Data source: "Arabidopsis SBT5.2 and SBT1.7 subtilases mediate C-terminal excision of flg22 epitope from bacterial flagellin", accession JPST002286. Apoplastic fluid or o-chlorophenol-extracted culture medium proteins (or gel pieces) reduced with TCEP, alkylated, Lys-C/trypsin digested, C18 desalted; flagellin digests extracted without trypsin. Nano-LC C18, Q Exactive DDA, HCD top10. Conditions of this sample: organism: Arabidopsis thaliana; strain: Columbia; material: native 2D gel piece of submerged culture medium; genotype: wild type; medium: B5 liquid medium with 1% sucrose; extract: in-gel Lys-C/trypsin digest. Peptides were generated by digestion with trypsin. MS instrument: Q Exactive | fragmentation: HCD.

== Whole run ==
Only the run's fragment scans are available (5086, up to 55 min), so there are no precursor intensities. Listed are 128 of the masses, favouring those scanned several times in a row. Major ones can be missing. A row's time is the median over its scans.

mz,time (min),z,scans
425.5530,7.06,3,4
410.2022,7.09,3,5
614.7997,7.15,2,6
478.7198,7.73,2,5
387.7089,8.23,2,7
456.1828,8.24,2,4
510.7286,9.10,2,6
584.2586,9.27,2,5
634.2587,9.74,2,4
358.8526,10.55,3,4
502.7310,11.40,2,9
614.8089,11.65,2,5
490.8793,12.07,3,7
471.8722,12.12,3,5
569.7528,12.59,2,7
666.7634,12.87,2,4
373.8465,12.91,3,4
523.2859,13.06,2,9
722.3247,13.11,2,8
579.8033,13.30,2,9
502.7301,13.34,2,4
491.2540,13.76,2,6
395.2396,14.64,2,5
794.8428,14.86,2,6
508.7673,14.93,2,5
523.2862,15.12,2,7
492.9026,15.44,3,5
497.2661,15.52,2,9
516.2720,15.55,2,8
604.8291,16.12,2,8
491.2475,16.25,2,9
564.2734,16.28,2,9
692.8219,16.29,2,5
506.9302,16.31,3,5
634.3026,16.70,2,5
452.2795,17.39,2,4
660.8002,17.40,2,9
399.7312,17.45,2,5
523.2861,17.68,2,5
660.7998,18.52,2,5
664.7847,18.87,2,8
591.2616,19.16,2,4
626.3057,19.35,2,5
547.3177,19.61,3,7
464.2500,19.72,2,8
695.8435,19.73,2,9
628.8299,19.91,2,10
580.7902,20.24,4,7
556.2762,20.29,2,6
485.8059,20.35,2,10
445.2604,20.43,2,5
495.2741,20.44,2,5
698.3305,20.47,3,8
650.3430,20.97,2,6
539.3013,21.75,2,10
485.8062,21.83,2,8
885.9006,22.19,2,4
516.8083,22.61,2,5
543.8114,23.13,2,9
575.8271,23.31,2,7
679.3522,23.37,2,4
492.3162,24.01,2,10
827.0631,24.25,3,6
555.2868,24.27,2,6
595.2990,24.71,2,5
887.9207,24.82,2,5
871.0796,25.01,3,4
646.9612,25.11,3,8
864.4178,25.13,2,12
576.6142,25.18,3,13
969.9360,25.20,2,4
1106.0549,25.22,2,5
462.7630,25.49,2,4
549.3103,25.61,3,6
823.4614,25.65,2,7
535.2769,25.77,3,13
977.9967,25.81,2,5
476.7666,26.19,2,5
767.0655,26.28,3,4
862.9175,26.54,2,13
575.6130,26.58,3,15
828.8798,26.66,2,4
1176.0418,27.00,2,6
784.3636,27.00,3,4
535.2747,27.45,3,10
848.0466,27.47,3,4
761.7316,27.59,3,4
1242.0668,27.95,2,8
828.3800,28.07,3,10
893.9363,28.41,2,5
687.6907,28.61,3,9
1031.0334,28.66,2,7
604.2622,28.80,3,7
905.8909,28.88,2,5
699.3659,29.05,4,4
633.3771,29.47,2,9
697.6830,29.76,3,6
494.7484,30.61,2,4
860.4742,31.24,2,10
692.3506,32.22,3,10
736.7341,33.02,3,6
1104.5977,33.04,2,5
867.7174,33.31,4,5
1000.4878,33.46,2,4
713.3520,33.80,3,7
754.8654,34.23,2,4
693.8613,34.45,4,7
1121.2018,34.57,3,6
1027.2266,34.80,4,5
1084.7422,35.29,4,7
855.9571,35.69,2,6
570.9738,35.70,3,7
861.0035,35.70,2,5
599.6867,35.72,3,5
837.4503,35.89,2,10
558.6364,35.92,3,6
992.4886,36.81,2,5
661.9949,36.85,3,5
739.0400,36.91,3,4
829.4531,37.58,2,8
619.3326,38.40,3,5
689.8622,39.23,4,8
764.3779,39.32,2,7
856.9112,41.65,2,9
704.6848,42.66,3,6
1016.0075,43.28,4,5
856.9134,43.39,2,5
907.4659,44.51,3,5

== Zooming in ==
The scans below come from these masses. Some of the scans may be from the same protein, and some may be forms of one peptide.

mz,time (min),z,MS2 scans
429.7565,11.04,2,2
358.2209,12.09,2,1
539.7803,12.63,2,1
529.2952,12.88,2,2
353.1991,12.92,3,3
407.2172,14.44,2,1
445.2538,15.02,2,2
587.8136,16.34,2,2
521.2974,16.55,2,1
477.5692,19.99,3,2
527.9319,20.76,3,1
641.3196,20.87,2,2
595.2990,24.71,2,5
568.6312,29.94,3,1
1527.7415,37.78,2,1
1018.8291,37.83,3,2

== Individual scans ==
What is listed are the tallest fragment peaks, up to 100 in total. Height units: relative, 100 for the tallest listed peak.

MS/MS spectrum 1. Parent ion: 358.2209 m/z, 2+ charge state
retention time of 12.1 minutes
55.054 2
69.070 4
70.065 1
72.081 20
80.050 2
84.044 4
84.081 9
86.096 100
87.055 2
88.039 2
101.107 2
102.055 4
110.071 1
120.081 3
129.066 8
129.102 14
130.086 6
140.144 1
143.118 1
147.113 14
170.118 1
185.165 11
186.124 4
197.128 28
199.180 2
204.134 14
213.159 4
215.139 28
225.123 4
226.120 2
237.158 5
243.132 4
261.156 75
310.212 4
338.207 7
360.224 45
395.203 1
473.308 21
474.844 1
Potential peptides:
* EIIVGGK, near certain, 99%
From: Early nodulin-like protein 13 (ENODL13, Q8LC95, Arabidopsis thaliana) (or a close relative)
Fragment assignments:
72.081: imm. V
84.044: imm. E-H2O
84.081: imm. K-NH3
86.096: imm. L/I
101.107: imm. K
102.055: a1
129.102: y1-H2O
130.086: y1-NH3
147.113: y1
185.165: internal IV-CO
186.124: y2-H2O
204.134: y2
213.159: internal IV
215.139: a2
225.123: b2-H2O
237.158: y5²⁺
243.132: b2
261.156: y3
338.207: b3-H2O
360.224: y4
473.308: y5

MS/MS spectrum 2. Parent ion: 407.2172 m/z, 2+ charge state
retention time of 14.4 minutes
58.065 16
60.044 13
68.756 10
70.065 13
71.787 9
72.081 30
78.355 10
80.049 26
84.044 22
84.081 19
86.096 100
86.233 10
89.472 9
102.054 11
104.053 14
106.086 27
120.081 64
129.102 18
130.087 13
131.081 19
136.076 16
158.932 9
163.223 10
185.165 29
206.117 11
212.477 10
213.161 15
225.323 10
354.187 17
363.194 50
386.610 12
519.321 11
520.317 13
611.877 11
Potential peptides: unknown

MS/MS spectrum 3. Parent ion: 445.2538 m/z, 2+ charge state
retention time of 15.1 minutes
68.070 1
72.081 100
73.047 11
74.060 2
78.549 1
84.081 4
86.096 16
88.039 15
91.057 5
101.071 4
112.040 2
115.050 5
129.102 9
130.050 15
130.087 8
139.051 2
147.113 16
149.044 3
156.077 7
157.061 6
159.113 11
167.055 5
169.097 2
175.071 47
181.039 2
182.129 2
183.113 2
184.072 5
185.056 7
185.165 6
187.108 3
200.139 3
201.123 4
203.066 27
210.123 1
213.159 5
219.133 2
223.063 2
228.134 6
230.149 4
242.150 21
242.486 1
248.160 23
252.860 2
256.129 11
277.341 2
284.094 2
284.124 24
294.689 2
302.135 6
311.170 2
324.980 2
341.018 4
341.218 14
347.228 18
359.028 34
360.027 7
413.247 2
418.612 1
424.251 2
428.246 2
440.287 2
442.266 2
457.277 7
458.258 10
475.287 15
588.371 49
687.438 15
Potential peptides:
* DSVLQVTK, near certain, 99%
From: Early nodulin-like protein 13 (ENODL13, Q8LC95, Arabidopsis thaliana) (or a close relative)
Fragment assignments:
72.081: imm. V
74.060: imm. T
84.081: imm. K-NH3
86.096: imm. L/I
88.039: a1
101.071: imm. Q
129.102: y1-H2O
130.087: y1-NH3
147.113: y1
159.113: internal SV-CO
169.097: internal SV-H2O
175.071: a2
183.113: internal VT-H2O
185.056: b2-H2O
185.165: internal VL-CO
187.108: internal SV
200.139: internal QV-CO
201.123: internal VT
203.066: b2
213.159: internal VL
228.134: internal QV
230.149: y2-H2O
242.150: internal LQ
248.160: y2
284.124: b3-H2O
294.689: y5²⁺
302.135: b3
341.218: internal VLQ
347.228: y3
440.287: internal VLQV
442.266: internal LQVT
457.277: y4-H2O
458.258: y4-NH3
475.287: y4
588.371: y5
687.438: y6

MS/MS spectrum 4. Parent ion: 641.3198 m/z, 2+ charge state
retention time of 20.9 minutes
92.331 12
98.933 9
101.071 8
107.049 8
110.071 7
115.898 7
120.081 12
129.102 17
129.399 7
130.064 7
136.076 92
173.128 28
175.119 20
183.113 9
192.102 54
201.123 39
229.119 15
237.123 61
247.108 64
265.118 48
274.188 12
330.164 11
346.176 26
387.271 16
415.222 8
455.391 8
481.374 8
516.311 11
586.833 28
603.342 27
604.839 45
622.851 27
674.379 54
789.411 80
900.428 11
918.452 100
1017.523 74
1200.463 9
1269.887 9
Potential peptides:
* YTVEDASEIVR, near certain, 99%
From: Beta-hexosaminidase 1 (HEXO1, A7WM73, Arabidopsis thaliana)
Fragment assignments:
136.076: imm. Y
173.128: internal TV-CO
175.119: y1
183.113: internal TV-H2O
201.123: internal TV
229.119: internal VE
237.123: a2
247.108: b2-H2O
265.118: b2
274.188: y2
330.164: internal TVE
346.176: b3-H2O
387.271: y3
516.311: y4
603.342: y5
674.379: y6
789.411: y7
900.428: y8-H2O
918.452: y8
1017.523: y9

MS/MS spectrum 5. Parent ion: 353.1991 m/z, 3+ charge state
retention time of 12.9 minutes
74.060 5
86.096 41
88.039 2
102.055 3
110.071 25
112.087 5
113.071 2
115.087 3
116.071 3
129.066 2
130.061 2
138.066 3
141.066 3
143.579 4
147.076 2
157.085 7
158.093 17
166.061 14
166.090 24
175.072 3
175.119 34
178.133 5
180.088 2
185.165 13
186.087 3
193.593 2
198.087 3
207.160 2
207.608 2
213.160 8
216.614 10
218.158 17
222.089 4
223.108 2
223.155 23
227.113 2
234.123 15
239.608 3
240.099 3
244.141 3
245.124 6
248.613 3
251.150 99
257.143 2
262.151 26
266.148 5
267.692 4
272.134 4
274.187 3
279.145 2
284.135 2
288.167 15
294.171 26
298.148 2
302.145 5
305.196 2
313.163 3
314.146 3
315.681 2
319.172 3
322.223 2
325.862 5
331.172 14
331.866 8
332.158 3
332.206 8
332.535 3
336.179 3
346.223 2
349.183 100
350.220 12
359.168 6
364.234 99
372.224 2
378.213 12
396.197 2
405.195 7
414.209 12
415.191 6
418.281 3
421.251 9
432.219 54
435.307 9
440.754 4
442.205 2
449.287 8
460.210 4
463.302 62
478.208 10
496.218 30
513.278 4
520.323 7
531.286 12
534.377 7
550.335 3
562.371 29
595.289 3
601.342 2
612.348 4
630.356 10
Potential peptides:
* LHIVVM(ox)SSR, near certain, 99%
From: Early nodulin-like protein 13 (ENODL13, Q8LC95, Arabidopsis thaliana)
Fragment assignments:
86.096: imm. L/I
110.071: imm. H
112.087: imm. R-NH3
147.076: internal SS-CO
158.093: y1-NH3
166.090: y3-H2O²⁺
175.072: internal SS
175.119: y1
185.165: internal IV-CO
213.160: internal IV
216.614: y4-CH4SO²⁺
223.155: a2
239.608: y4-H2O²⁺
240.099: y4-NH3²⁺
244.141: y2-H2O
245.124: y2-NH3
248.613: y4²⁺
251.150: b2
262.151: y2
266.148: y5-CH4SO²⁺
298.148: y5²⁺
331.172: y3-H2O
331.866: p-CH4SO³⁺
332.158: y3-NH3
346.223: b3-H2O
349.183: y3
350.220: internal HIV
364.234: b3
432.219: y4-CH4SO
435.307: a4
449.287: internal HIVV
463.302: b4
478.208: y4-H2O
496.218: y4
531.286: y5-CH4SO
534.377: a5
562.371: b5
595.289: y5
630.356: y6-CH4SO

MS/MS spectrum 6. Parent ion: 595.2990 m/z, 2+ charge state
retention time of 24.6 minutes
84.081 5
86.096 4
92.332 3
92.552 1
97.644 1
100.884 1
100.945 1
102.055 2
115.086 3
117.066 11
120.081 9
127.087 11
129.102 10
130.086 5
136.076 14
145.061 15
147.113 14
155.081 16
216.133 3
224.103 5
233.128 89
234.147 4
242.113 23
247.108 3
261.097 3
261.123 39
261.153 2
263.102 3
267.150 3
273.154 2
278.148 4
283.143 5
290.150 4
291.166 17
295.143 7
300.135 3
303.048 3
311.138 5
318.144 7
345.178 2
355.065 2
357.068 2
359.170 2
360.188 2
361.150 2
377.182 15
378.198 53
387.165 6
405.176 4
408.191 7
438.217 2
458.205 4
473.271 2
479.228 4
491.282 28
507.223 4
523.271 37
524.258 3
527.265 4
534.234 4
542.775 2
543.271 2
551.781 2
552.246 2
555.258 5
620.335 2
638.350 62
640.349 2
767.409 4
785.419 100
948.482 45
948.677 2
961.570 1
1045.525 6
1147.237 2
Potential peptides:
* SGPYFFISGSK, near certain, 99%
From: Early nodulin-like protein 13 (ENODL13, Q8LC95, Arabidopsis thaliana)
Fragment assignments:
84.081: imm. K-NH3
86.096: imm. L/I
117.066: a2
120.081: imm. F
127.087: internal GP-CO
129.102: y1-H2O
130.086: y1-NH3
136.076: imm. Y
145.061: b2
147.113: y1
155.081: internal GP
216.133: y2-H2O
224.103: b3-H2O
233.128: internal PY-CO
234.147: y2
242.113: b3
261.123: internal PY
267.150: internal FF-CO
273.154: y3-H2O
283.143: internal YF-CO
291.166: y3
295.143: internal FF
311.138: internal YF
318.144: internal GPY
345.178: internal ISGS
360.188: y4-H2O
377.182: a4
378.198: y4
387.165: b4-H2O
405.176: b4
408.191: internal PYF
458.205: internal YFF
473.271: y5-H2O
491.282: y5
523.271: y9²⁺
534.234: b5-H2O
542.775: y10-H2O²⁺
543.271: y10-NH3²⁺
551.781: y10²⁺
552.246: b5
555.258: internal PYFF
620.335: y6-H2O
638.350: y6
767.409: y7-H2O
785.419: y7
948.482: y8
1045.525: y9

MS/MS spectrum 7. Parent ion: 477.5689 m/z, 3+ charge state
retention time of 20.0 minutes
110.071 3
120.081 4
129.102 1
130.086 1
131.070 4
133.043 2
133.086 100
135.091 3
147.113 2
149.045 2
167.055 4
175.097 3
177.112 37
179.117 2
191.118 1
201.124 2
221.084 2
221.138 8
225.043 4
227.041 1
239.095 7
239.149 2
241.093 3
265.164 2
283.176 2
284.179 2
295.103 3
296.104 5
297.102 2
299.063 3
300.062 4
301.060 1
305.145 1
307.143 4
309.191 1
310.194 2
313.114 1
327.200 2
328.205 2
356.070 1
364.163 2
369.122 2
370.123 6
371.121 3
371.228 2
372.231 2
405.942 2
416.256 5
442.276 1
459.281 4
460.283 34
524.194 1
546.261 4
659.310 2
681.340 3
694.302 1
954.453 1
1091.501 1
Potential peptides:
* IPEHC(cam)LGFGLC(cam)K, very likely, 90%
From: EP1-like glycoprotein 3 (At1g78850, Q9ZVA4, Arabidopsis thaliana) (or a close relative)
Fragment assignments:
110.071: imm. H
120.081: imm. F
129.102: y1-H2O
130.086: y1-NH3
133.043: imm. C(cam)
147.113: y1
307.143: y2
546.261: y9²⁺
659.310: y11²⁺
681.340: y6
954.453: b8

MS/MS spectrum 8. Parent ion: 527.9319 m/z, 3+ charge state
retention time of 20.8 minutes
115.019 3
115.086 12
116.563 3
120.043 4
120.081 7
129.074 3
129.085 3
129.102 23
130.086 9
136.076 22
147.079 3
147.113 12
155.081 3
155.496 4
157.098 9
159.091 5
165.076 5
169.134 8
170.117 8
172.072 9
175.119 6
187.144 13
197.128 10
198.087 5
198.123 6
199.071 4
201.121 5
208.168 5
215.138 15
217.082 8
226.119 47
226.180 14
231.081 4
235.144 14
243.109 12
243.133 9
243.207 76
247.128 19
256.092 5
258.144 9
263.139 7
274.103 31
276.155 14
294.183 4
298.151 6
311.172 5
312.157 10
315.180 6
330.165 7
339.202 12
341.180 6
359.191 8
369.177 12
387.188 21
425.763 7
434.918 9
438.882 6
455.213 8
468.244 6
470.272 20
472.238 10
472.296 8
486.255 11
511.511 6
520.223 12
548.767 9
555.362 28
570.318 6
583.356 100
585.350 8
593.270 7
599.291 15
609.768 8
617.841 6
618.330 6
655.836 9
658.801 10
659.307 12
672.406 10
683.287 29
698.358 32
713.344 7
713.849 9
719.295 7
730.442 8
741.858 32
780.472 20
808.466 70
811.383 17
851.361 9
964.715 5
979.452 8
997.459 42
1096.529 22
Potential peptides:
* VGDTLVWKYDEEK, near certain, 99%
From: Early nodulin-like protein 13 (ENODL13, Q8LC95, Arabidopsis thaliana)
Fragment assignments:
129.102: a2
130.086: y1-NH3
136.076: imm. Y
147.113: y1
157.098: b2
159.091: imm. W
256.092: internal GDT-H2O
258.144: y2-H2O
274.103: internal GDT
276.155: y2
312.157: internal DTL-H2O
330.165: internal DTL
387.188: y3-H2O
468.244: b5-H2O
486.255: b5
520.223: y4
548.767: y8²⁺
593.270: internal WKYD
655.836: y10²⁺
683.287: y5
713.344: y11²⁺
713.849: y11²⁺+i
741.858: y12²⁺
811.383: y6
979.452: y7-H2O
997.459: y7
1096.529: y8

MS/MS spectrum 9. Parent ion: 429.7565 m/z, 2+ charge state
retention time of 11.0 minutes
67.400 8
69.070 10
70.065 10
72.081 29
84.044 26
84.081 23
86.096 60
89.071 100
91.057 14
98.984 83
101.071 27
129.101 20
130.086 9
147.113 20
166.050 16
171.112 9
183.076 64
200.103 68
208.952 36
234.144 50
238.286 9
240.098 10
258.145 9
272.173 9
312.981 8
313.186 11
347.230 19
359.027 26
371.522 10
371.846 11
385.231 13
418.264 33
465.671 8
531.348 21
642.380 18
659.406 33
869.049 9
Potential peptides:
* AQQIAISK, near certain, 99%
From: Beta-hexosaminidase 1 (HEXO1, A7WM73, Arabidopsis thaliana)
Fragment assignments:
84.044: imm. Q-NH3
84.081: imm. K-NH3
86.096: imm. L/I
101.071: imm. Q
129.101: y1-H2O
130.086: y1-NH3
147.113: y1
183.076: b2-NH3
200.103: b2
234.144: y2
313.186: internal QIA
347.230: y3
385.231: y7-H2O²⁺
418.264: y4
531.348: y5
642.380: y6-NH3
659.406: y6

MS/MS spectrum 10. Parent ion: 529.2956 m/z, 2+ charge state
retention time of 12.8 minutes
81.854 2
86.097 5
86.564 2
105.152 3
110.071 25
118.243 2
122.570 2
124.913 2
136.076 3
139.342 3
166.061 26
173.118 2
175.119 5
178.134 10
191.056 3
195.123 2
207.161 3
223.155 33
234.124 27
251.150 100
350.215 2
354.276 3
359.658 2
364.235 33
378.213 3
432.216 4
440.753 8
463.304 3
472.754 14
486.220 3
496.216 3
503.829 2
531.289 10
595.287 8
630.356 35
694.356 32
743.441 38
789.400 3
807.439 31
Same neutral mass as scan 5, in a different charge state and at about the same time. The peaks in common include scan 5's b2, b3, b4, y1, y4 and y5.
Potential peptides:
* LHIVVM(ox)SSR, near certain, 99%
From: Early nodulin-like protein 13 (ENODL13, Q8LC95, Arabidopsis thaliana)
Fragment assignments:
86.097: imm. L/I
110.071: imm. H
175.119: y1
223.155: a2
251.150: b2
364.235: b3
440.753: y8-CH4SO²⁺
463.304: b4
472.754: y8²⁺
496.216: y4
531.289: y5-CH4SO
595.287: y5
630.356: y6-CH4SO
694.356: y6
743.441: y7-CH4SO
807.439: y7

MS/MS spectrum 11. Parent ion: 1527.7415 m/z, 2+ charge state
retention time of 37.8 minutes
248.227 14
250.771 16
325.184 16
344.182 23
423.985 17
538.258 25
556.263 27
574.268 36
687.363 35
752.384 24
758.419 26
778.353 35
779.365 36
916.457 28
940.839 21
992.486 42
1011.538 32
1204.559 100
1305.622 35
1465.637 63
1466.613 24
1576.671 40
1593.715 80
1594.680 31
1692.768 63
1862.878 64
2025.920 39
Potential peptides:
* TELTELQTLYGLVQC(cam)TPDLTSQDC(cam)LR, near certain, 99%
From: Putative cysteine-rich receptor-like protein kinase 9 (CRK9, O65469, Arabidopsis thaliana)
Fragment assignments:
344.182: b3
556.263: b5-H2O
574.268: b5
687.363: b6
778.353: y6
916.457: b8
992.486: y8
1011.538: b9-H2O
1204.559: y10
1305.622: y11
1465.637: y12
1576.671: y13-NH3
1593.715: y13
1692.768: y14
1862.878: y16
2025.920: y17

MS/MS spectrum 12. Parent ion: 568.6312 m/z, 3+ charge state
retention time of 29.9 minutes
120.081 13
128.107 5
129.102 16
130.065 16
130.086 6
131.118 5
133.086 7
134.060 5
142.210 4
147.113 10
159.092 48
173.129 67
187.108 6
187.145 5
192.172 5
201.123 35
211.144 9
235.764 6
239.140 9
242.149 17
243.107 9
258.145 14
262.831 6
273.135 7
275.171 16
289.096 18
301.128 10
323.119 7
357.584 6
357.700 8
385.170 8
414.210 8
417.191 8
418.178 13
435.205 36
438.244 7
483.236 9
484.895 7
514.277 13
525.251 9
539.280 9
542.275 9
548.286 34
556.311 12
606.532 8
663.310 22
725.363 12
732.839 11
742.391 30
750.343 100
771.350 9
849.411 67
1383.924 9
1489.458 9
Potential peptides:
* TVIQNWLVSDIC(cam)QK, near certain, 99%
From: Beta-hexosaminidase 1 (HEXO1, A7WM73, Arabidopsis thaliana)
Fragment assignments:
129.102: y1-H2O
130.086: y1-NH3
147.113: y1
159.092: imm. W
173.129: a2
187.108: internal VS
201.123: b2
242.149: internal IQ
243.107: internal QN
258.145: y2-NH3
273.135: internal NW-CO
275.171: y2
289.096: internal C(cam)Q
301.128: internal NW
414.210: internal NWL
417.191: y3-H2O
418.178: y3-NH3
435.205: y3
539.280: b5-NH3
542.275: internal IQNW
548.286: y4
556.311: b5
663.310: y5
725.363: b6-NH3
742.391: b6
750.343: y6
849.411: y7

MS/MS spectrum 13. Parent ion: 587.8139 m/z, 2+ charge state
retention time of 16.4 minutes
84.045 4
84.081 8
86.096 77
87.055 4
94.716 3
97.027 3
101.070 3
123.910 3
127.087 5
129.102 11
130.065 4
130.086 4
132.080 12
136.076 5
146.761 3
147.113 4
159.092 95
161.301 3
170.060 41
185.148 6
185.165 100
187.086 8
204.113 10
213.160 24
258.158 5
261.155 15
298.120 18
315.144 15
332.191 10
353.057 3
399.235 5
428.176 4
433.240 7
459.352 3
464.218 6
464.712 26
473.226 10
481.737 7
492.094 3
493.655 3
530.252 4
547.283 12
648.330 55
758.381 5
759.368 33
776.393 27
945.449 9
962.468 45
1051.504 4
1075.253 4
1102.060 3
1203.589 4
Potential peptides:
* LVWQTNTANK, near certain, 99%
From: EP1-like glycoprotein 3 (At1g78850, Q9ZVA4, Arabidopsis thaliana)
Fragment assignments:
84.045: imm. Q-NH3
84.081: imm. K-NH3
86.096: imm. L/I
87.055: imm. N
101.070: imm. Q
129.102: y1-H2O
130.086: y1-NH3
147.113: y1
159.092: imm. W
185.165: a2
213.160: b2
261.155: y2
315.144: internal WQ
332.191: y3
399.235: b3
433.240: y4
473.226: y8-NH3²⁺
481.737: y8²⁺
530.252: y5-NH3
547.283: y5
648.330: y6
758.381: y7-H2O
759.368: y7-NH3
776.393: y7
945.449: y8-NH3
962.468: y8

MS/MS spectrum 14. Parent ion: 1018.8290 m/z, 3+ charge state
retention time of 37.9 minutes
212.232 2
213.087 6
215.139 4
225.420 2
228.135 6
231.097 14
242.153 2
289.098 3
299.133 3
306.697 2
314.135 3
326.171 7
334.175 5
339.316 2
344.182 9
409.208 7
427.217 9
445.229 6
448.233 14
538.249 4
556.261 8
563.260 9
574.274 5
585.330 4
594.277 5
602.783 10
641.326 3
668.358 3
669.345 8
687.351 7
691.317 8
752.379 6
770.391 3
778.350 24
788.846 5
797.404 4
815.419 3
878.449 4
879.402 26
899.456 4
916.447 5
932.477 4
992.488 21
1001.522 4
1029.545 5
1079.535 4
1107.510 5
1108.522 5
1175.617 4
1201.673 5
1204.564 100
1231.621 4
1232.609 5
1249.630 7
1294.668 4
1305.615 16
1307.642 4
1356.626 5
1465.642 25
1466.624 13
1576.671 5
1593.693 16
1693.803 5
Same neutral mass as scan 11, at another charge and at about the same time. Shared peaks include that scan's b5, b6, y6, y8, y10, y11, y12 and y13.
Potential peptides:
* TELTELQTLYGLVQC(cam)TPDLTSQDC(cam)LR, near certain, 99%
From: Putative cysteine-rich receptor-like protein kinase 9 (CRK9, O65469, Arabidopsis thaliana)
Fragment assignments:
213.087: b2-H2O
215.139: internal LT
228.135: internal VQ
231.097: b2
289.098: internal QC(cam)
314.135: internal TPD
326.171: b3-H2O
334.175: internal LYG
344.182: b3
427.217: b4-H2O
445.229: b4
448.233: y3
556.261: b5-H2O
563.260: y4
574.274: b5
594.277: y10-NH3²⁺
602.783: y10²⁺
669.345: b6-H2O
687.351: b6
691.317: y5
778.350: y6
788.846: y13-NH3²⁺
797.404: b7-H2O
815.419: b7
879.402: y7
992.488: y8
1029.545: b9
1107.510: y9
1108.522: y9+i
1204.564: y10
1231.621: b11-H2O
1232.609: b11-NH3
1249.630: b11
1305.615: y11
1465.642: y12
1576.671: y13-NH3
1593.693: y13

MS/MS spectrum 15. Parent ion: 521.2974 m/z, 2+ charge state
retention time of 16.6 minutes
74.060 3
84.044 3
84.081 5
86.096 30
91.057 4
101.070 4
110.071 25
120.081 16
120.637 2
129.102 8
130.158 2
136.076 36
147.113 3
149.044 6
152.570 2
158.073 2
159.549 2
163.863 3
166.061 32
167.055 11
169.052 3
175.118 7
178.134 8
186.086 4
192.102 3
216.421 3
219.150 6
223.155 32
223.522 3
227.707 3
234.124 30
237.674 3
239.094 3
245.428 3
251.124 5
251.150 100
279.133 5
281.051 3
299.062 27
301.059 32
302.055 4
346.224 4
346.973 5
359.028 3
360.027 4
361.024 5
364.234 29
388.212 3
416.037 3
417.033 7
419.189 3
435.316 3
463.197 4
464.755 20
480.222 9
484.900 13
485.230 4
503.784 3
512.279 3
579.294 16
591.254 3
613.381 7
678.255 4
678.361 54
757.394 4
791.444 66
Compared with scan 5, the neutral mass is about 16.00 Da lighter. Recurring here: scan 5's b2, b3 and y1. Shifted by that mass: that scan's y4 to 480.222, y5 to 579.294.
Potential peptides:
* LHIVVMSSR, near certain, 99%
From: Early nodulin-like protein 13 (ENODL13, Q8LC95, Arabidopsis thaliana)
Fragment assignments:
86.096: imm. L/I
110.071: imm. H
175.118: y1
223.155: a2
251.150: b2
346.224: b3-H2O
364.234: b3
463.197: y4-NH3
464.755: y8²⁺
480.222: y4
579.294: y5
678.361: y6
791.444: y7

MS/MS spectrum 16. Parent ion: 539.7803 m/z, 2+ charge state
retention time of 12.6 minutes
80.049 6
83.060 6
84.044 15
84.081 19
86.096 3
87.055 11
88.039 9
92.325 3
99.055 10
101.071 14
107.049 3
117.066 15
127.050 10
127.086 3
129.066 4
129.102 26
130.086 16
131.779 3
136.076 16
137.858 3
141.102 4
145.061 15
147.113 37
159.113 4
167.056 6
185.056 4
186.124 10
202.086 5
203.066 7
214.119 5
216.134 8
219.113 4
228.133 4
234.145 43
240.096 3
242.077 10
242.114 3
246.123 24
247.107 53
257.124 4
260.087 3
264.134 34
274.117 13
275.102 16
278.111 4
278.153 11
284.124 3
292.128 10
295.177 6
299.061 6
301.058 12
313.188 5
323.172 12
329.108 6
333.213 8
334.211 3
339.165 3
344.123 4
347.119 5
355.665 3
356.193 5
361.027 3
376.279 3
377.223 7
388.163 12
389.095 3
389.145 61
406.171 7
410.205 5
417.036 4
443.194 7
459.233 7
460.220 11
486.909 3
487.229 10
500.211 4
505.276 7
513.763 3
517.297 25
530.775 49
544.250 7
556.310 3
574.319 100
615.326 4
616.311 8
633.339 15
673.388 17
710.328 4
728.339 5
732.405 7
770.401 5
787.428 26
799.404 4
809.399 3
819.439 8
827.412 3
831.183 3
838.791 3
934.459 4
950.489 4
Potential peptides:
* SWNVGSLTSK, near certain, 99%
From: Craniofacial development protein 2-like (LOC107804711, A0A1S4B5A6, Nicotiana tabacum)
Fragment assignments:
84.081: imm. K-NH3
86.096: imm. L/I
87.055: imm. N
129.102: y1-H2O
130.086: y1-NH3
147.113: y1
216.134: y2-H2O
234.145: y2
246.123: a2
274.117: b2
388.163: b3
459.233: a4
487.229: b4
517.297: y5-H2O
530.775: p-H2O²⁺
544.250: b5
574.319: y6-H2O
673.388: y7-H2O
787.428: y8-H2O
827.412: b8-H2O
Probable second peptide in the scan: GSDSVQQVMK (2+), giving b2 145.061, b3 260.087, y2 278.153, b4 347.119, y3 377.223, y4 505.276, y5 633.339, y6 732.405, y7 819.439

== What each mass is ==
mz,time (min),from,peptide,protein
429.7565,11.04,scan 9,AQQIAISK,HEXO1
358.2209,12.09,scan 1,EIIVGGK,ENODL13 (or a close relative)
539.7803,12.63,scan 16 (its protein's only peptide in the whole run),SWNVGSLTSK,Craniofacial development protein 2-like (A0A1S4B5A6) (rests on one peptide)
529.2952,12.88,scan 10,LHIVVM(ox)SSR,ENODL13
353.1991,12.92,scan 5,LHIVVM(ox)SSR,ENODL13
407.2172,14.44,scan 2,unassigned,-
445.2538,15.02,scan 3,DSVLQVTK,ENODL13 (or a close relative)
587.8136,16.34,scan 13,LVWQTNTANK,At1g78850
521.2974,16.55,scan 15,LHIVVMSSR,ENODL13
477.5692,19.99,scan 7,IPEHC(cam)LGFGLC(cam)K,At1g78850 (or a close relative)
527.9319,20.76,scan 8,VGDTLVWKYDEEK,ENODL13
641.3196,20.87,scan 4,YTVEDASEIVR,HEXO1
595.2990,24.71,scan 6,SGPYFFISGSK,ENODL13
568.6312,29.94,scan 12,TVIQNWLVSDIC(cam)QK,HEXO1
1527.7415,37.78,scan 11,TELTELQTLYGLVQC(cam)TPDLTSQDC(cam)LR,CRK9
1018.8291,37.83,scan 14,TELTELQTLYGLVQC(cam)TPDLTSQDC(cam)LR,CRK9

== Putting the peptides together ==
- Scans 1, 3, 5, 6, 8, 10 and 15: 5 peptides of Early nodulin-like protein 13 (ENODL13, Q8LC95, Arabidopsis thaliana). These scans cover residues 25-31, 56-76, 103-113 and 122-130 of its 186 residues. 2 of the peptides could also come from a close relative.
- Scans 4, 9 and 12: 3 peptides of Beta-hexosaminidase 1 (HEXO1, A7WM73, Arabidopsis thaliana). These scans cover residues 250-260, 366-373 and 395-408 of its 541 residues.
- Scans 7 and 13: 2 peptides of EP1-like glycoprotein 3 (At1g78850, Q9ZVA4, Arabidopsis thaliana). These scans cover residues 122-131 and 317-328 of its 441 residues. 1 of the peptides could also come from a close relative.